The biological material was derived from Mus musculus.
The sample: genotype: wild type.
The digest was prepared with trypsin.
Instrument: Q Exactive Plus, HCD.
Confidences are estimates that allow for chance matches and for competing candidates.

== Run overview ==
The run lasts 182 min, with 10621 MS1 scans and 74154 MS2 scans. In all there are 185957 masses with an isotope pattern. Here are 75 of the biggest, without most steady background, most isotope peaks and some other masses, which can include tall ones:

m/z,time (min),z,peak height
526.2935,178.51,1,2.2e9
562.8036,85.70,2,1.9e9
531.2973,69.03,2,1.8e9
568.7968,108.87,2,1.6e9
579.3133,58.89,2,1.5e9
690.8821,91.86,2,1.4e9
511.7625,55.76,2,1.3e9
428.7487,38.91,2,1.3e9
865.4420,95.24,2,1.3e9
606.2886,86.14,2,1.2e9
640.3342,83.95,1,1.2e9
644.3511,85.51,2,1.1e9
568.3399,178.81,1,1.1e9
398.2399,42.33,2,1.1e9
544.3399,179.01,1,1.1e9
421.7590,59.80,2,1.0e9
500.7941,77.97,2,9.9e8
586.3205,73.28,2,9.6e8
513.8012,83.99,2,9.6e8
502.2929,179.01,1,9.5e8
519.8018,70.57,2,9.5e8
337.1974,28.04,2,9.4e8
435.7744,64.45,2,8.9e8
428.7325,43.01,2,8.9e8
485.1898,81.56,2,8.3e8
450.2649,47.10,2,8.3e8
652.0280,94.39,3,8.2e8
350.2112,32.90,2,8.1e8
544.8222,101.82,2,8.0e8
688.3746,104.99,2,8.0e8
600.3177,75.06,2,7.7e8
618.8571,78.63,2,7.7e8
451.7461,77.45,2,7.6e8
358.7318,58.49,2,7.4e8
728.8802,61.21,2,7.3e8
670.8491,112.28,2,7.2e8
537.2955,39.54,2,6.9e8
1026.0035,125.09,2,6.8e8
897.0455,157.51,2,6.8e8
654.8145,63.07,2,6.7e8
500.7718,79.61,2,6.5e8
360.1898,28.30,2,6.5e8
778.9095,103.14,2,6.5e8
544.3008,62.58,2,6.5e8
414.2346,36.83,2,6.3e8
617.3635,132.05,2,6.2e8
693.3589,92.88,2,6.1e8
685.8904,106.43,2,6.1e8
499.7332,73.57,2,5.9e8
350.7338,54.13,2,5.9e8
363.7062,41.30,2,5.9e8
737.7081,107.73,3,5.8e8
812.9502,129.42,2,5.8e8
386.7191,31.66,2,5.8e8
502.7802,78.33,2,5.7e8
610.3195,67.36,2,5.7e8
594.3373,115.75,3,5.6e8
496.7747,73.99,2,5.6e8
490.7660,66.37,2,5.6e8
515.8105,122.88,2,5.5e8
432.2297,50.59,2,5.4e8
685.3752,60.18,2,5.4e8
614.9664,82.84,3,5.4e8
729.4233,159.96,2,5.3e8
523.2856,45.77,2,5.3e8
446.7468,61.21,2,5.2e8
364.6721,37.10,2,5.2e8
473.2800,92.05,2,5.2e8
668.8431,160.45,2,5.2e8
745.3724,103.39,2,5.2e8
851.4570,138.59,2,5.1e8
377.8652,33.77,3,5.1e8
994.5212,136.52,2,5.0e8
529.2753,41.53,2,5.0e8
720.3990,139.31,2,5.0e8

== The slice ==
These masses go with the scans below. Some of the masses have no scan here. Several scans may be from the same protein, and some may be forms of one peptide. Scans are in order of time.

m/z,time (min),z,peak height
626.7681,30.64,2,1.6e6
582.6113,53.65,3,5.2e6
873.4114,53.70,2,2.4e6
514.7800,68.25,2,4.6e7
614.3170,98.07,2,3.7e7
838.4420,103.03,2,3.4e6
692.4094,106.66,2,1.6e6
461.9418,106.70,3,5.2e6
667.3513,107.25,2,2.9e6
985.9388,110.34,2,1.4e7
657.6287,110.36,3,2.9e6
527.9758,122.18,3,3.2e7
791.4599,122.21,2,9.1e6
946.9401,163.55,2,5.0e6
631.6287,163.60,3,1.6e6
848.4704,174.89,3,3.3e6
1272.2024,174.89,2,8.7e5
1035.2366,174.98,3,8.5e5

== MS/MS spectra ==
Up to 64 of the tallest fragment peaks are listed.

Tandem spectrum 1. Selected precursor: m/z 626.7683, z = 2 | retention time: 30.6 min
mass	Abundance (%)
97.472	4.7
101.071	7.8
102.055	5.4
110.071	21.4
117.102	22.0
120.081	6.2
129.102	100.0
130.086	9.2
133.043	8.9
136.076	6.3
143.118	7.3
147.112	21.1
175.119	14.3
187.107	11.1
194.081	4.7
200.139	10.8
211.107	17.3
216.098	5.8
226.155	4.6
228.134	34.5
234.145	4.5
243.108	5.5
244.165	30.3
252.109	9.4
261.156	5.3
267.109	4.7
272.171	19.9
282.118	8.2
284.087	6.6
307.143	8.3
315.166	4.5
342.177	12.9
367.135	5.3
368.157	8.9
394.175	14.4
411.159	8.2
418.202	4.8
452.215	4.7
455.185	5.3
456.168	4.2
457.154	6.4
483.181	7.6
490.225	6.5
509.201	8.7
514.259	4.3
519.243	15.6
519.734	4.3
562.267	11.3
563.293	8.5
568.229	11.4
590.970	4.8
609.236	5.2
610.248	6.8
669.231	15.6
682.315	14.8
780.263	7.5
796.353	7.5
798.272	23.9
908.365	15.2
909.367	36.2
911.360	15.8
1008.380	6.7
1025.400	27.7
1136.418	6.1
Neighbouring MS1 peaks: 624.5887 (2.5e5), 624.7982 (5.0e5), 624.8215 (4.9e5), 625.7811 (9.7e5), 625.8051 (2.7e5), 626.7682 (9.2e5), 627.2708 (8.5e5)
Likeliest peptide: VQNIEC[+57.0215]DSC[+57.0215]K (0.99)
From: Protein FAM185A (Fam185a, Q7TPD2)
Annotation: 147.112 y(1), 307.143 y(2), 394.175 y(3), 509.201 y(4), 669.231 y(5), 798.272 y(6), 911.360 y(7), 1025.400 y(8), 228.134 b(2), 342.177 b(3), 129.102 y(1)-H2O, 130.086 y(1)-NH3, 780.263 y(6)-H2O, 1008.380 y(8)-NH3, 568.229 y(9)-H2O²⁺, 211.107 b(2)-NH3, 200.139 a(2), 101.071 Imm-Q, 102.055 Imm-E, 133.043 Imm-C(cam)

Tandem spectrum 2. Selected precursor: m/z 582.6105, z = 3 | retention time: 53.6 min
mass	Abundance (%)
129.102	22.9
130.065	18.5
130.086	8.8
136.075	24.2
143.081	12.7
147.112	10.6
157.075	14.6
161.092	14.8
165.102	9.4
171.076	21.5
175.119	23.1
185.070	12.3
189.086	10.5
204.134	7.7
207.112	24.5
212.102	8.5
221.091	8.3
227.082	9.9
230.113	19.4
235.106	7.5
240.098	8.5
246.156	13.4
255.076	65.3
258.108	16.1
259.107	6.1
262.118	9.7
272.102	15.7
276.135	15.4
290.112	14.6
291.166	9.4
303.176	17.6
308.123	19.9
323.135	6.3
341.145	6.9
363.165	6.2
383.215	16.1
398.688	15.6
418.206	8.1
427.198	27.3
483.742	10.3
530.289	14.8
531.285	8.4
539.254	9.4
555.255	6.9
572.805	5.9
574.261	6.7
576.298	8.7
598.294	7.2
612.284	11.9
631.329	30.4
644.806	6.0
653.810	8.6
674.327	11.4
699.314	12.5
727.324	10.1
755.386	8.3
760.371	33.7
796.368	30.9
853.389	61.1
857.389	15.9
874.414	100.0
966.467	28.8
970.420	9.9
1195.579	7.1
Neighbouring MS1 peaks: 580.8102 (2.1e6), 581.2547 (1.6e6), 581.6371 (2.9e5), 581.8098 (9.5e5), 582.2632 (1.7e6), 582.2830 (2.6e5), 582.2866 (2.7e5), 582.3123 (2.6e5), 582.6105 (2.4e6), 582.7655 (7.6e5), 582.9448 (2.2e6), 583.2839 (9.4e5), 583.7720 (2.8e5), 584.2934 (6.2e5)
Likeliest peptide: STSFQTQLGPSGHDAGR (0.99)
From: BTB/POZ domain-containing protein 17 (Btbd17, Q9DB72)
Annotation: 175.119 y(1), 303.176 y(3), 418.206 y(4), 555.255 y(5), 612.284 y(6), 699.314 y(7), 796.368 y(8), 398.688 y(8)²⁺, 853.389 y(9), 427.198 y(9)²⁺, 966.467 y(10), 483.742 y(10)²⁺, 1195.579 y(12), 598.294 y(12)²⁺, 189.086 b(2), 539.254 y(11)-NH3²⁺, 653.810 y(13)-NH3²⁺, 171.076 b(2)-H2O, 258.108 b(3)-H2O, 161.092 a(2), 363.165 SFQ internal

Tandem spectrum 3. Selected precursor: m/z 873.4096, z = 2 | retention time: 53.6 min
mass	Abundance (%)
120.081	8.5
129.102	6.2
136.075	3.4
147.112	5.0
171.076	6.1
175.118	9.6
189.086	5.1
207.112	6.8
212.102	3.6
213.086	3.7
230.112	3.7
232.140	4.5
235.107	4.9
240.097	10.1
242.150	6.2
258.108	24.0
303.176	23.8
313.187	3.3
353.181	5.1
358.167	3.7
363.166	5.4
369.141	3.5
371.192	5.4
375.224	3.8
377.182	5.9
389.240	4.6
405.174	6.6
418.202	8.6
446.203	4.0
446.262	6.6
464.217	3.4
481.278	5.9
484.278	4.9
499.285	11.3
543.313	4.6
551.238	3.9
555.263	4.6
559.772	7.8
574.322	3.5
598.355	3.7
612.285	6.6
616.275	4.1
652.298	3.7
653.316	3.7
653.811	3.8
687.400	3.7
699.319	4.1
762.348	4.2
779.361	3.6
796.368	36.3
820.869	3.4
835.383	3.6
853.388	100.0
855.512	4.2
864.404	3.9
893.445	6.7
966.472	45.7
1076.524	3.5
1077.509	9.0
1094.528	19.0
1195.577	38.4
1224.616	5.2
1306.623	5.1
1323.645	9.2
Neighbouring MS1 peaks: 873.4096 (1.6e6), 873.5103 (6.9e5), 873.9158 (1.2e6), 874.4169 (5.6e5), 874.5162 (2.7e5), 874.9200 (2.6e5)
Same neutral mass as scan 2, at another charge and at about the same time. The peaks in common include that scan's y(4), y(5), y(6), y(7), y(8), y(9), y(10) and y(12).
Likeliest peptide: STSFQTQLGPSGHDAGR (0.90)
From: BTB/POZ domain-containing protein 17 (Btbd17, Q9DB72)
Annotation: 175.118 y(1), 232.140 y(2), 303.176 y(3), 418.202 y(4), 555.263 y(5), 612.285 y(6), 699.319 y(7), 796.368 y(8), 853.388 y(9), 966.472 y(10), 1094.528 y(11), 1195.577 y(12), 1323.645 y(13), 779.361 y(15)²⁺, 189.086 b(2), 551.238 b(5), 652.298 b(6), 893.445 b(8), 835.383 y(9)-H2O, 1076.524 y(11)-H2O, 1077.509 y(11)-NH3, 1306.623 y(13)-NH3, 653.316 y(13)-H2O²⁺, 653.811 y(13)-NH3²⁺, 171.076 b(2)-H2O, 258.108 b(3)-H2O, 405.174 b(4)-H2O, 762.348 b(7)-H2O, 864.404 p-H2O²⁺, 207.112 SF-CO internal, 212.102 QT-H2O internal, 230.112 QT internal, 235.107 SF internal, 242.150 QL internal, 363.166 SFQ internal, 377.182 FQT internal, 120.081 Imm-F

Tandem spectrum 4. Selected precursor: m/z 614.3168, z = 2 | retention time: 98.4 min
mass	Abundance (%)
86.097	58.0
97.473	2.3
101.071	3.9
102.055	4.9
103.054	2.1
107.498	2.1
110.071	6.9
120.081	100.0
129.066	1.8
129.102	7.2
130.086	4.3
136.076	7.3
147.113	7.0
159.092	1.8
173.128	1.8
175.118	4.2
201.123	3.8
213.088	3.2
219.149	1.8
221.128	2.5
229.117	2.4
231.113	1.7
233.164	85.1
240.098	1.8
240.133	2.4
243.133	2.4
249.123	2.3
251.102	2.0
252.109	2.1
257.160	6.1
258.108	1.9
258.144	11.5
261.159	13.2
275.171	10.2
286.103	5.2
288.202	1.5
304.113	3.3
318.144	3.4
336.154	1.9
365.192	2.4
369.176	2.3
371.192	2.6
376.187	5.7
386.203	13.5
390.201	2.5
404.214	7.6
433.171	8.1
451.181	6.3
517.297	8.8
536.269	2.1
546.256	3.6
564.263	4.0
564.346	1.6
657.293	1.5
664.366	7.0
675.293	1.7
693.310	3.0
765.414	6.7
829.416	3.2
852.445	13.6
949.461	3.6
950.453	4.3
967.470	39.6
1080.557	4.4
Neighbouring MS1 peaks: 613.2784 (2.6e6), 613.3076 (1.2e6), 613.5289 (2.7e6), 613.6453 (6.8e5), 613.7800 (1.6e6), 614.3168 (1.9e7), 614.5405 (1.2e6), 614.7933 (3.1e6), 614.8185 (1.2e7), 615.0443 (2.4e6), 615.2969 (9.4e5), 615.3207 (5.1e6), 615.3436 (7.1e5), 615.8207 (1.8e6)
Likeliest peptide: FIN[+0.9840]STFLEQK (0.99)
From: Synaptic vesicle glycoprotein 2B (Sv2b, Q8BG39)
Annotation: 147.113 y(1), 275.171 y(2), 404.214 y(3), 517.297 y(4), 664.366 y(5), 765.414 y(6), 852.445 y(7), 967.470 y(8), 1080.557 y(9), 261.159 b(2), 376.187 b(3), 564.263 b(5), 129.102 y(1)-H2O, 130.086 y(1)-NH3, 257.160 y(2)-H2O, 258.144 y(2)-NH3, 386.203 y(3)-H2O, 949.461 y(8)-H2O, 950.453 y(8)-NH3, 546.256 b(5)-H2O, 233.164 a(2), 536.269 a(5), 201.123 IN[+0.9840]-CO internal, 221.128 TF-CO internal, 229.117 IN[+0.9840] internal, 231.113 TF-H2O internal, 240.098 EQ-H2O internal, 243.133 LE internal, 249.123 TF internal, 258.108 EQ internal, 286.103 N[+0.9840]ST-H2O internal, 304.113 N[+0.9840]ST internal, 318.144 STF-H2O internal, 336.154 STF internal, 371.192 LEQ internal, 390.201 FLE internal, 451.181 N[+0.9840]STF internal, 86.097 Imm-L/I, 101.071 Imm-Q, 102.055 Imm-E, 120.081 Imm-F

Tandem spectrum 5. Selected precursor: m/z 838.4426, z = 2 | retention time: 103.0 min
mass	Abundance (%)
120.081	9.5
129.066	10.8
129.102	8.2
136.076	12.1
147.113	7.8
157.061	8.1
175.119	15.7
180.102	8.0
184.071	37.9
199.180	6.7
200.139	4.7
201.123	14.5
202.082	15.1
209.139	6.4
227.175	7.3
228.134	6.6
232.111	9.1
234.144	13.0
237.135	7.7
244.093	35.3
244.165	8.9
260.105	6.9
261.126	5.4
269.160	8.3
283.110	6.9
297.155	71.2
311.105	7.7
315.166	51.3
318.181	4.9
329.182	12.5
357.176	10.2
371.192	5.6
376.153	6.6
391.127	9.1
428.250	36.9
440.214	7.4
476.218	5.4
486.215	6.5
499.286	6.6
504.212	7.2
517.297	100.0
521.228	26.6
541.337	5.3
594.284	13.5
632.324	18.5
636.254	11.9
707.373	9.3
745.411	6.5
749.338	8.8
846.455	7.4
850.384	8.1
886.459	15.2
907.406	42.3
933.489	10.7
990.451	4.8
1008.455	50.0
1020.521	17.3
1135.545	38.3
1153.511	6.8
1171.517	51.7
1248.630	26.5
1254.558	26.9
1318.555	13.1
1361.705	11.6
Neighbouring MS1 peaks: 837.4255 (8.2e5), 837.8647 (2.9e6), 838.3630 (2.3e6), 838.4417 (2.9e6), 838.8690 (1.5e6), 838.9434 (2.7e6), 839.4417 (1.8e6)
Likeliest peptide: [+57.0215]-GSLLIDSSTIDPSVSK (0.75); other (0.25)
From: 3-hydroxyisobutyrate dehydrogenase, mitochondrial (Hibadh, Q99L13), if the peptide is right
Annotation: 147.113 y(1), 234.144 y(2), 517.297 y(5), 632.324 y(6), 745.411 y(7), 846.455 y(8), 933.489 y(9), 1020.521 y(10), 1135.545 y(11), 1248.630 y(12), 1361.705 y(13), 202.082 b(2), 315.166 b(3), 428.250 b(4), 541.337 b(5), 129.102 y(1)-H2O, 499.286 y(5)-H2O, 184.071 b(2)-H2O, 297.155 b(3)-H2O, 199.180 LL-CO internal, 201.123 SL internal, 227.175 LL internal, 371.192 PSVS internal

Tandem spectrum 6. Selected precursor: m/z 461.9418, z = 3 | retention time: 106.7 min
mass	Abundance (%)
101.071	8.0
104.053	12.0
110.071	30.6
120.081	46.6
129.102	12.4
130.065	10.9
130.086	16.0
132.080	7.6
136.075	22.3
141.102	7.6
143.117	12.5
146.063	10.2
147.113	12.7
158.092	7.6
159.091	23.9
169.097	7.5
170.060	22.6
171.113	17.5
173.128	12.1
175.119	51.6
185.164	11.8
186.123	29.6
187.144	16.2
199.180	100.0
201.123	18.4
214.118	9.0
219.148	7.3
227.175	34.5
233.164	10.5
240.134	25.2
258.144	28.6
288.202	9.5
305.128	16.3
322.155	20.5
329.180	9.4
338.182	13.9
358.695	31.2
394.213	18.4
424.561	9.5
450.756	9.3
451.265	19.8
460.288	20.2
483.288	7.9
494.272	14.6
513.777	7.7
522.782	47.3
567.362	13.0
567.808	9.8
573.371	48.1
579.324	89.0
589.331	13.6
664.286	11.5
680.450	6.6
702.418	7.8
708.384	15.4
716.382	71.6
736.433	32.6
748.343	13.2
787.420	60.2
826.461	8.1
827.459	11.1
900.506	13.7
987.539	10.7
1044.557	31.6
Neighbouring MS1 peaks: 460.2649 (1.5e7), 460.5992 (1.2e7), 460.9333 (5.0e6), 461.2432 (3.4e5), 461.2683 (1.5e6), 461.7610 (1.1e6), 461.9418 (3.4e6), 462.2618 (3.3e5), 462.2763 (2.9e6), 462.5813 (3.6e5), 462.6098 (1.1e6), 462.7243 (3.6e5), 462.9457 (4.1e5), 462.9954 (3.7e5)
Likeliest peptide: ILLGSLAHQIYR (0.99)
From: 3-hydroxyisobutyrate dehydrogenase, mitochondrial (Hibadh, Q99L13)
Annotation: 175.119 y(1), 338.182 y(2), 451.265 y(3), 579.324 y(4), 716.382 y(5), 358.695 y(5)²⁺, 787.420 y(6), 394.213 y(6)²⁺, 900.506 y(7), 450.756 y(7)²⁺, 987.539 y(8), 494.272 y(8)²⁺, 1044.557 y(9), 522.782 y(9)²⁺, 227.175 b(2), 158.092 y(1)-NH3, 513.777 y(9)-H2O²⁺, 199.180 a(2), 143.117 LG-CO internal, 171.113 LG internal, 173.128 SL-CO internal, 201.123 SL internal, 240.134 LGS-H2O internal, 258.144 LGS internal, 329.180 GSLA internal, 101.071 Imm-Q, 110.071 Imm-H, 136.075 Imm-Y

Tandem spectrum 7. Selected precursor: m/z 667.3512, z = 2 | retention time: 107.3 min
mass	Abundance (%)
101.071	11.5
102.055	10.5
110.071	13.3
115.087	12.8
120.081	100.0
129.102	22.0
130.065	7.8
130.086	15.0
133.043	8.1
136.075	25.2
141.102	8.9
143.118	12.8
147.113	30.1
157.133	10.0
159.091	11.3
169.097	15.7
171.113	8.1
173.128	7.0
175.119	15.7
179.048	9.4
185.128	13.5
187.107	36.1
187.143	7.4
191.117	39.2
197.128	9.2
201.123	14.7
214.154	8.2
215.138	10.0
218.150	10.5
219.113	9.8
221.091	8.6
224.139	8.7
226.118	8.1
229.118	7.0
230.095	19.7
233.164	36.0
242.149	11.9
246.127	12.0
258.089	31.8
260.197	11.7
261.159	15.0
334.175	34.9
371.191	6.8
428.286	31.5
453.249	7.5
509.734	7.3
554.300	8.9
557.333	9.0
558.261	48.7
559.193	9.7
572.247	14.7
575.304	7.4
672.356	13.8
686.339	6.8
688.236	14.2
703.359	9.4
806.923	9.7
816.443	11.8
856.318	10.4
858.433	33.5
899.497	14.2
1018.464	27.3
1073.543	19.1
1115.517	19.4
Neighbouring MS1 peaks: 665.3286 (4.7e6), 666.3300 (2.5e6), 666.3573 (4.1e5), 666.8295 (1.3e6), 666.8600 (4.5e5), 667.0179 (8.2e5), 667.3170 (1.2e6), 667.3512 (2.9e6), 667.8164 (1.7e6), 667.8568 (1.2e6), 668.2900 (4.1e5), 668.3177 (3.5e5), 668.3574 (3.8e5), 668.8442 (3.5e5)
Likeliest peptide: FLEQLQELDAK (0.99)
From: Vacuolar protein sorting-associated protein 52 homolog (Vps52, Q8C754)
Annotation: 147.113 y(1), 218.150 y(2), 575.304 y(5), 703.359 y(6), 816.443 y(7), 1073.543 y(9), 261.159 b(2), 129.102 y(1)-H2O, 130.086 y(1)-NH3, 201.123 y(2)-NH3, 686.339 y(6)-NH3, 233.164 a(2), 371.191 LEQ internal, 101.071 Imm-Q, 102.055 Imm-E, 120.081 Imm-F
Another precursor seems to contribute: AFPC[+57.0215]WDEPAIK [z=2] - 219.113 b(2), 260.197 y(2), 428.286 y(4), 672.356 y(6), 858.433 y(7), 1018.464 y(8), 1115.517 y(9)

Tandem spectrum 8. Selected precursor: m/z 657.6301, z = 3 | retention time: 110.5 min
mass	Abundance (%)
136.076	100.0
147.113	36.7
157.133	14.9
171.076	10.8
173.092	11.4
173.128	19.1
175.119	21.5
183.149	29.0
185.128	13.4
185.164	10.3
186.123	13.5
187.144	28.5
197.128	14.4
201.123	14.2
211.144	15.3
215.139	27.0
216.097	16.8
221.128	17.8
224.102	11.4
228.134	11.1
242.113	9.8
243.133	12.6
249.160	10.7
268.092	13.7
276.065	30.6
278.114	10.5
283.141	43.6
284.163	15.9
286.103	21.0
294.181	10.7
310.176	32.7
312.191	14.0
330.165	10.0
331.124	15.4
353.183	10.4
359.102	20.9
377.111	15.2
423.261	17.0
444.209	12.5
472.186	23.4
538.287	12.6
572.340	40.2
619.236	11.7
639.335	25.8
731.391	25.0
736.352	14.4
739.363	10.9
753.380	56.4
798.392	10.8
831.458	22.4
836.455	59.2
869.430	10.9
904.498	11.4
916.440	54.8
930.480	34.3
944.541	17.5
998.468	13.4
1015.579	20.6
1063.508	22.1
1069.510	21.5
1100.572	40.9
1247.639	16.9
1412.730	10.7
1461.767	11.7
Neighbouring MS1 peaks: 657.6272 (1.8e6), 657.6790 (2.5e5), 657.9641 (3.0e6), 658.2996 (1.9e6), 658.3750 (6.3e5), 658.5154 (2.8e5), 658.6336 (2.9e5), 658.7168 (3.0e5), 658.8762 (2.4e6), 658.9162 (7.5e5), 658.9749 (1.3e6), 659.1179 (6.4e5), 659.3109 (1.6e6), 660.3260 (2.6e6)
Likeliest peptide: N[+0.9840]C[+57.0215]TIESTTFYNTDLYK (0.99)
From: Synaptic vesicle glycoprotein 2B (Sv2b, Q8BG39)
Annotation: 147.113 y(1), 310.176 y(2), 423.261 y(3), 538.287 y(4), 639.335 y(5), 753.380 y(6), 916.440 y(7), 1063.508 y(8), 276.065 b(2), 377.111 b(3), 619.236 b(5), 736.352 y(6)-NH3, 359.102 b(3)-H2O, 472.186 b(4)-H2O, 330.165 IES internal, 331.124 NTD internal, 444.209 NTDL internal, 136.076 Imm-Y

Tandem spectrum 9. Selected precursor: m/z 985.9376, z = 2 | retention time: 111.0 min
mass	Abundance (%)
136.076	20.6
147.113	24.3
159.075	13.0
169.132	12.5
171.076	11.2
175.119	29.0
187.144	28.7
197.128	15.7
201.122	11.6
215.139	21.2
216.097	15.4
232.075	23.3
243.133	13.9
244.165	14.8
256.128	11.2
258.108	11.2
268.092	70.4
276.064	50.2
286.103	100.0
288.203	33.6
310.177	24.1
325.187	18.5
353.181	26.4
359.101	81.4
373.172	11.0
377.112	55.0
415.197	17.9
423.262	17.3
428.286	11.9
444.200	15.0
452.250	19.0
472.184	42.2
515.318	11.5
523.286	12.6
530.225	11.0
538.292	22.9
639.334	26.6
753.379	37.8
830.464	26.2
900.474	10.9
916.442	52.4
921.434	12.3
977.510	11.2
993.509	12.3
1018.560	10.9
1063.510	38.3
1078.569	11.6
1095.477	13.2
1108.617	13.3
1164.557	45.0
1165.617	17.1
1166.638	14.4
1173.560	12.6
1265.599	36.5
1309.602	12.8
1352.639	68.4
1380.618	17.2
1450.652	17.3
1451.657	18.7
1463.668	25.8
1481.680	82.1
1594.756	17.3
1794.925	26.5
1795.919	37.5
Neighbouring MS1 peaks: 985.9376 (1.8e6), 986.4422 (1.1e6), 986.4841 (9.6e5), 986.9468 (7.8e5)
The same neutral mass as scan 8, at another charge. Recurring here: scan 8's y(1), y(2), y(3), y(4), y(5), y(6), y(7) and y(8).
Likeliest peptide: N[+0.9840]C[+57.0215]TIESTTFYNTDLYK (0.99)
From: Synaptic vesicle glycoprotein 2B (Sv2b, Q8BG39)
Annotation: 147.113 y(1), 310.177 y(2), 423.262 y(3), 538.292 y(4), 639.334 y(5), 753.379 y(6), 916.442 y(7), 1063.510 y(8), 1164.557 y(9), 1265.599 y(10), 1352.639 y(11), 1481.680 y(12), 1594.756 y(13), 276.064 b(2), 377.112 b(3), 1463.668 y(12)-H2O, 359.101 b(3)-H2O, 472.184 b(4)-H2O, 187.144 TI-CO internal, 197.128 TI-H2O internal, 215.139 TI internal, 216.097 NT internal, 243.133 IE internal, 136.076 Imm-Y

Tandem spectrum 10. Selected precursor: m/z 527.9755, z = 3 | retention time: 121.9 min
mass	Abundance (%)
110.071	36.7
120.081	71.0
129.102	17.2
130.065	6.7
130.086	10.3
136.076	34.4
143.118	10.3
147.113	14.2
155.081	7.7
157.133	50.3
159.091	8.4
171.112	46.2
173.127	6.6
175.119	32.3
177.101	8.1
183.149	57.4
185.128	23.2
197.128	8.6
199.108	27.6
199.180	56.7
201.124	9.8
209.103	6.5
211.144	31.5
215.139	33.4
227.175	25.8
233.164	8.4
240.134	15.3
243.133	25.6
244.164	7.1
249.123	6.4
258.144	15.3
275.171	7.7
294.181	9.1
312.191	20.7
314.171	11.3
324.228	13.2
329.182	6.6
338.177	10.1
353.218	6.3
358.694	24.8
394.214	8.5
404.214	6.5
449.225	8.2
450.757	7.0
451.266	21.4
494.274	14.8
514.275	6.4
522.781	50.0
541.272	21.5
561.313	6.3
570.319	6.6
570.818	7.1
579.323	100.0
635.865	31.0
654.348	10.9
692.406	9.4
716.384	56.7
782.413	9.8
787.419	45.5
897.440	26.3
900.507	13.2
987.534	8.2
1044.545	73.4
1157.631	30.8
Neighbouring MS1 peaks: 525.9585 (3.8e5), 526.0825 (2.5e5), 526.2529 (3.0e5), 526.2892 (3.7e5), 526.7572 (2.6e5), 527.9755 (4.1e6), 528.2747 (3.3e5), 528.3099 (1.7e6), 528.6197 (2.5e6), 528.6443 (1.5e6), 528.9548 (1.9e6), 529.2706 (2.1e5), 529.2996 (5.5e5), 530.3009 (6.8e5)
Against scan 6, this peptide measures about 198.10 Da heavier. Shared peaks include that scan's y(6), y(6)²⁺, y(7), y(7)²⁺, y(8), y(8)²⁺, y(9) and y(9)²⁺.
Likeliest peptide: TPILLGSLAHQIYR (0.99)
From: 3-hydroxyisobutyrate dehydrogenase, mitochondrial (Hibadh, Q99L13)
Annotation: 175.119 y(1), 338.177 y(2), 451.266 y(3), 579.323 y(4), 716.384 y(5), 358.694 y(5)²⁺, 787.419 y(6), 394.214 y(6)²⁺, 900.507 y(7), 450.757 y(7)²⁺, 987.534 y(8), 494.274 y(8)²⁺, 1044.545 y(9), 522.781 y(9)²⁺, 1157.631 y(10), 635.865 y(11)²⁺, 692.406 y(12)²⁺, 199.108 b(2), 312.191 b(3), 561.313 y(4)-H2O, 514.275 y(9)-NH3²⁺, 570.319 y(10)-H2O²⁺, 570.818 y(10)-NH3²⁺, 294.181 b(3)-H2O, 171.112 a(2), 157.133 LA-CO internal, 173.127 SL-CO internal, 183.149 PI-CO internal, 185.128 LA internal, 199.180 IL-CO internal, 201.124 SL internal, 209.103 AH internal, 211.144 PI internal, 227.175 IL internal, 240.134 LGS-H2O internal, 258.144 LGS internal, 324.228 PIL internal, 329.182 GSLA internal, 110.071 Imm-H, 136.076 Imm-Y

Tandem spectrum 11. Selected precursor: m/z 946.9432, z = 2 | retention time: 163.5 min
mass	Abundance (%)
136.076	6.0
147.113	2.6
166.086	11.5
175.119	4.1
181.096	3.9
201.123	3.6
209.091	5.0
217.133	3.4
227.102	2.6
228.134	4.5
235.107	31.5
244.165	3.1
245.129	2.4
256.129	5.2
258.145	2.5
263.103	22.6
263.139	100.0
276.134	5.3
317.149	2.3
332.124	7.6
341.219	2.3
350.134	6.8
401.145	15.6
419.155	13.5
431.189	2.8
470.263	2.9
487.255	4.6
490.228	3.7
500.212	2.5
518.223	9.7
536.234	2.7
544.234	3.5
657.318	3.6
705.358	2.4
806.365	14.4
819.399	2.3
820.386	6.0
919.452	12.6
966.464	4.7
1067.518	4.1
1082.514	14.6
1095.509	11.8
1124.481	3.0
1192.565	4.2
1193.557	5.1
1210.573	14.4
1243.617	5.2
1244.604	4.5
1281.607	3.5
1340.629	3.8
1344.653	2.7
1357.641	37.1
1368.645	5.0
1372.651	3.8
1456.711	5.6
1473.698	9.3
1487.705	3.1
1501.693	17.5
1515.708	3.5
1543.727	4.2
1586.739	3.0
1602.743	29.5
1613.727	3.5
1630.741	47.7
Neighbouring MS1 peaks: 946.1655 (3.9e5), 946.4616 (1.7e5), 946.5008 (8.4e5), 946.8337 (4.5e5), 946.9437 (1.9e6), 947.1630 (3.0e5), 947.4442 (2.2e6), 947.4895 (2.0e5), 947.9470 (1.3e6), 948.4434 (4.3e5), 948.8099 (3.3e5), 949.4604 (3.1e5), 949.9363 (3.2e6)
Likeliest peptide: DFSSVFQYLREEEPF (0.99)
From: 3-hydroxyisobutyrate dehydrogenase, mitochondrial (Hibadh, Q99L13)
Annotation: 166.086 y(1), 263.139 y(2), 806.365 y(6), 919.452 y(7), 1082.514 y(8), 1210.573 y(9), 1357.641 y(10), 1456.711 y(11), 263.103 b(2), 350.134 b(3), 536.234 b(5), 1243.617 b(10), 1372.651 b(11), 1501.693 b(12), 1630.741 b(13), 245.129 y(2)-H2O, 1192.565 y(9)-H2O, 332.124 b(3)-H2O, 419.155 b(4)-H2O, 518.223 b(5)-H2O, 235.107 a(2), 1344.653 a(11), 1473.698 a(12), 1602.743 a(13), 209.091 EP-H2O internal, 227.102 EP internal, 276.134 FQ internal, 544.234 REEE internal, 136.076 Imm-Y

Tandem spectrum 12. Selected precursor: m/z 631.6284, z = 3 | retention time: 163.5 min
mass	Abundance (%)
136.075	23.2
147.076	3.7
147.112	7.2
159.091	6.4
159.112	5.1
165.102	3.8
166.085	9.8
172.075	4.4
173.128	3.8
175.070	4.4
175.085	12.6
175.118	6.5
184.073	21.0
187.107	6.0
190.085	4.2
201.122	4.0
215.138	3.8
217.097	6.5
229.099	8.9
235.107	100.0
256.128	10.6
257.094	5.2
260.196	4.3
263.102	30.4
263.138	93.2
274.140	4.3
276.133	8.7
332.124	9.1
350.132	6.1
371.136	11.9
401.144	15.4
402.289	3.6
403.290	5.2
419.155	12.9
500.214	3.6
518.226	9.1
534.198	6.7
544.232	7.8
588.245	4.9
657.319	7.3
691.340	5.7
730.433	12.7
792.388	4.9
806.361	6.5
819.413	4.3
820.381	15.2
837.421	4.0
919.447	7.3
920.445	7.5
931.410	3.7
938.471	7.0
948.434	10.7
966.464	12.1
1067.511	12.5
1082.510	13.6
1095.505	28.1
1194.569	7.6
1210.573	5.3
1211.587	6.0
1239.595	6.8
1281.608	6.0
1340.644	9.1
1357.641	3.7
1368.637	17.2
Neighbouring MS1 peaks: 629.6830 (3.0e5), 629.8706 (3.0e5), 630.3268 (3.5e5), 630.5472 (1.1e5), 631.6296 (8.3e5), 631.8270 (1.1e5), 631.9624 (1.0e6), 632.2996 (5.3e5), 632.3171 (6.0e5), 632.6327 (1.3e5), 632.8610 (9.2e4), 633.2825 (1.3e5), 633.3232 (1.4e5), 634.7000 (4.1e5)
The same neutral mass as scan 11, in a different charge state and at about the same time. Recurring here: scan 11's b(3), y(1), y(2), y(6), y(7), y(8), y(9) and y(10).
Likeliest peptide: DFSSVFQYLREEEPF (0.99)
From: 3-hydroxyisobutyrate dehydrogenase, mitochondrial (Hibadh, Q99L13)
Annotation: 166.085 y(1), 263.138 y(2), 806.361 y(6), 919.447 y(7), 1082.510 y(8), 1210.573 y(9), 1357.641 y(10), 263.102 b(2), 350.132 b(3), 332.124 b(3)-H2O, 419.155 b(4)-H2O, 518.226 b(5)-H2O, 235.107 a(2), 147.076 SS-CO internal, 159.112 SV-CO internal, 175.070 SS internal, 187.107 SV internal, 256.128 SSV-H2O internal, 274.140 SSV internal, 276.133 FQ internal, 544.232 REEE internal, 136.075 Imm-Y, 920.445 y(7) iso1, 1211.587 y(9) iso1

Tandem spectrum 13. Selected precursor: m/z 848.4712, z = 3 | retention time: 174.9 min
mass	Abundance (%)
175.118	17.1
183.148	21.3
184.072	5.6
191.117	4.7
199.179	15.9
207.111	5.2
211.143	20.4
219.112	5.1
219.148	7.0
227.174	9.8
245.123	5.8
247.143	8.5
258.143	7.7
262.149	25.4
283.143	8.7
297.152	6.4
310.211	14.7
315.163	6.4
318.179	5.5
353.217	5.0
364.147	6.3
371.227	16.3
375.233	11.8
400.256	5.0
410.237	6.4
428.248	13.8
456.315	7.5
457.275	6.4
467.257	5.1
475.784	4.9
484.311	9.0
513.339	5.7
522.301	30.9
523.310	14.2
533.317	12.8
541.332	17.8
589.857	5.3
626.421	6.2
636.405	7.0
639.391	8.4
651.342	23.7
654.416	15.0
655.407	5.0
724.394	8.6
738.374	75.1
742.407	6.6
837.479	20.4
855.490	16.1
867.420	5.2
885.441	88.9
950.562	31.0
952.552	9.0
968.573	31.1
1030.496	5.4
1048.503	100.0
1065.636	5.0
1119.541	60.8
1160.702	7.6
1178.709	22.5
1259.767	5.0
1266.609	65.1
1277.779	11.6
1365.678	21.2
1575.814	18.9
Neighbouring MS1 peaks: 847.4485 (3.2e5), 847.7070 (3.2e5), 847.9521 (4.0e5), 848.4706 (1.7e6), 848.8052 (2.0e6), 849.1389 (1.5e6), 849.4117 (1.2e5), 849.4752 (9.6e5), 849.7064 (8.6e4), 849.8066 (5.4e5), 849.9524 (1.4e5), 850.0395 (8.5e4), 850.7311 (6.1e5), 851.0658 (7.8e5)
Likeliest peptide: LISGIGIGGSLPIVFAYFSEFLSR (0.99)
From: Synaptic vesicle glycoprotein 2B (Sv2b, Q8BG39)
Annotation: 175.118 y(1), 262.149 y(2), 375.233 y(3), 522.301 y(4), 651.342 y(5), 738.374 y(6), 885.441 y(7), 1048.503 y(8), 1119.541 y(9), 1266.609 y(10), 1365.678 y(11), 1575.814 y(13), 227.174 b(2), 371.227 b(4), 484.311 b(5), 541.332 b(6), 654.416 b(7), 855.490 b(10), 968.573 b(11), 1178.709 b(13), 1277.779 b(14), 245.123 y(2)-NH3, 1030.496 y(8)-H2O, 353.217 b(4)-H2O, 636.405 b(7)-H2O, 837.479 b(10)-H2O, 950.562 b(11)-H2O, 1160.702 b(13)-H2O, 1259.767 b(14)-H2O, 199.179 a(2), 456.315 a(5), 513.339 a(6), 626.421 a(7), 183.148 LP-CO internal, 191.117 FA-CO internal, 211.143 LP internal, 219.112 FA internal, 219.148 VF-CO internal, 247.143 VF internal, 258.143 ISG internal, 310.211 PIV internal, 315.163 SGIG internal, 318.179 VFA internal, 364.147 FSE internal

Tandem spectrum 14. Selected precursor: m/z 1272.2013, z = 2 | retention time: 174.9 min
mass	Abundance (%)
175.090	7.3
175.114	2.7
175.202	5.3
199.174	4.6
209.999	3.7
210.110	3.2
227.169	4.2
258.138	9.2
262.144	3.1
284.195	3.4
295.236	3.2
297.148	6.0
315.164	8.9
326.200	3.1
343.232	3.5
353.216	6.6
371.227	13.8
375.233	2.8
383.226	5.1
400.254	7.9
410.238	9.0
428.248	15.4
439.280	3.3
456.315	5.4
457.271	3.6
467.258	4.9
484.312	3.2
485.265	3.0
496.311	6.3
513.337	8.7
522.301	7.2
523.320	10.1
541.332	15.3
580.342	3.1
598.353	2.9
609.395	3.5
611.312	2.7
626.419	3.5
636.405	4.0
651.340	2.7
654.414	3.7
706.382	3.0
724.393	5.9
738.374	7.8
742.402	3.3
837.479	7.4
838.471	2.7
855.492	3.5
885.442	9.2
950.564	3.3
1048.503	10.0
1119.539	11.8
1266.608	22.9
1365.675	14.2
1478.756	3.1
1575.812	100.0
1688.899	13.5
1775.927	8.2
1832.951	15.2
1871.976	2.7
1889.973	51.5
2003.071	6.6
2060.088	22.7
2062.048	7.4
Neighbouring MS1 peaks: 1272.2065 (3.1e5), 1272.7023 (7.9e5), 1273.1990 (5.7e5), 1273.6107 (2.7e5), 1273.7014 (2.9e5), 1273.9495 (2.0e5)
The same neutral mass as scan 13, in a different charge state and at about the same time. Shared peaks include scan 13's y(5), y(6), y(7), y(8), y(9), y(10), y(11) and y(13).
Likeliest peptide: LISGIGIGGSLPIVFAYFSEFLSR (0.99)
From: Synaptic vesicle glycoprotein 2B (Sv2b, Q8BG39)
Annotation: 375.233 y(3), 522.301 y(4), 651.340 y(5), 738.374 y(6), 885.442 y(7), 1048.503 y(8), 1119.539 y(9), 1266.608 y(10), 1365.675 y(11), 1478.756 y(12), 1575.812 y(13), 1688.899 y(14), 1775.927 y(15), 1832.951 y(16), 1889.973 y(17), 2060.088 y(19), 371.227 b(4), 484.312 b(5), 541.332 b(6), 654.414 b(7), 855.492 b(10), 353.216 b(4)-H2O, 523.320 b(6)-H2O, 636.405 b(7)-H2O, 837.479 b(10)-H2O, 950.564 b(11)-H2O, 343.232 a(4), 456.315 a(5), 513.337 a(6), 626.419 a(7), 284.195 IGI internal, 315.164 SGIG internal

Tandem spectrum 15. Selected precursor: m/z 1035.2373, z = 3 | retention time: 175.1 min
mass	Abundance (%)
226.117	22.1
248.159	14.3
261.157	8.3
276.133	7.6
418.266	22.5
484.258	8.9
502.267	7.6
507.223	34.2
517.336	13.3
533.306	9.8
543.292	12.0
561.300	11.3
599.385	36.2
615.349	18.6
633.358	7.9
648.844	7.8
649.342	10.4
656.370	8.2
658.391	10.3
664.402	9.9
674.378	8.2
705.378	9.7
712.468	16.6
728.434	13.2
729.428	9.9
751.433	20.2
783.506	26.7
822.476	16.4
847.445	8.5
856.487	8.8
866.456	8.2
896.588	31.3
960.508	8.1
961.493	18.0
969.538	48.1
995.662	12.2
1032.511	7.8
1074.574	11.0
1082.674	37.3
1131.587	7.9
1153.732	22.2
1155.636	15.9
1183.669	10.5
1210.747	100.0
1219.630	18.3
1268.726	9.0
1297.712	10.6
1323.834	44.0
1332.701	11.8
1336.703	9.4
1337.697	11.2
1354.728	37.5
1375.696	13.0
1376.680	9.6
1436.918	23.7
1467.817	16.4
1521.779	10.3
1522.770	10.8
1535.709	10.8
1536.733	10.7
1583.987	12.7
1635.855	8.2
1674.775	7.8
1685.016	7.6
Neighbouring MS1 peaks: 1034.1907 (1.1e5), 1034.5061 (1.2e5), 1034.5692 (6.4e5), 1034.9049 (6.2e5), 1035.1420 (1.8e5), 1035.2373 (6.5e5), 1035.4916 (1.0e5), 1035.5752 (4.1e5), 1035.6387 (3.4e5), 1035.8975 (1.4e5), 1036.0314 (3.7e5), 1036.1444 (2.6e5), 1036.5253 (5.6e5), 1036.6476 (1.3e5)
Likeliest peptide: ATAFGILN[+0.9840]GLC[+57.0215]KFGAILGNTIFASFVGITK selected as M+1 (0.75); ATAFGILNGLC[+57.0215]KFGAILGNTIFASFVGITK selected as M+2 (0.10)
From: Synaptic vesicle glycoprotein 2B (Sv2b, Q8BG39)
Annotation for the first candidate: 248.159 y(2), 418.266 y(4), 517.336 y(5), 664.402 y(6), 751.433 y(7), 822.476 y(8), 969.538 y(9), 1183.669 y(11), 1297.712 y(12), 1354.728 y(13), 1467.817 y(14), 561.300 b(6), 674.378 b(7), 1522.770 b(15), 1635.855 b(16), 960.508 b(19)²⁺, 533.306 y(10)-NH3²⁺, 1337.697 y(13)-NH3, 226.117 b(3)-H2O, 543.292 b(6)-H2O, 656.370 b(7)-H2O, 866.456 b(17)-NH3²⁺, 276.133 AFG internal

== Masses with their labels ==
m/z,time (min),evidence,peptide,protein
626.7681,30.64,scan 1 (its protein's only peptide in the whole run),VQNIEC[+57.0215]DSC[+57.0215]K,Fam185a (rests on one peptide)
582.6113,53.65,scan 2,STSFQTQLGPSGHDAGR,Btbd17
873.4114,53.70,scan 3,STSFQTQLGPSGHDAGR,Btbd17
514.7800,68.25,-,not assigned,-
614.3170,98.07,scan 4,FIN[+0.9840]STFLEQK,Sv2b
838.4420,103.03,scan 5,[+57.0215]-GSLLIDSSTIDPSVSK (uncertain),"Hibadh, if the peptide is right"
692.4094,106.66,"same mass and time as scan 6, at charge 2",ILLGSLAHQIYR,Hibadh
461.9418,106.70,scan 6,ILLGSLAHQIYR,Hibadh
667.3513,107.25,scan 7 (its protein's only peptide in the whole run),FLEQLQELDAK,Vps52 (rests on one peptide)
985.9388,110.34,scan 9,N[+0.9840]C[+57.0215]TIESTTFYNTDLYK,Sv2b
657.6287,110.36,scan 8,N[+0.9840]C[+57.0215]TIESTTFYNTDLYK,Sv2b
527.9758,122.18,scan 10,TPILLGSLAHQIYR,Hibadh
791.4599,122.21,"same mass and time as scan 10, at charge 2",TPILLGSLAHQIYR,Hibadh
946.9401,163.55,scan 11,DFSSVFQYLREEEPF,Hibadh
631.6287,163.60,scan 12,DFSSVFQYLREEEPF,Hibadh
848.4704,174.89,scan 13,LISGIGIGGSLPIVFAYFSEFLSR,Sv2b
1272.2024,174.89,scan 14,LISGIGIGGSLPIVFAYFSEFLSR,Sv2b
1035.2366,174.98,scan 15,ATAFGILN[+0.9840]GLC[+57.0215]KFGAILGNTIFASFVGITK selected as M+1 (uncertain),Sv2b

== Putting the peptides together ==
- Scans 4, 8, 9, 13, 14 and 15: 4 peptides of Synaptic vesicle glycoprotein 2B (Sv2b, Q8BG39). These scans cover residues 206-229, 491-506, 514-523 and 624-653 of its 683 residues.
- Scans 6, 10, 11 and 12: 3 peptides of 3-hydroxyisobutyrate dehydrogenase, mitochondrial (Hibadh, Q99L13). These scans cover residues 297-310 and 321-335 of its 335 residues. Scan 5 may belong here too.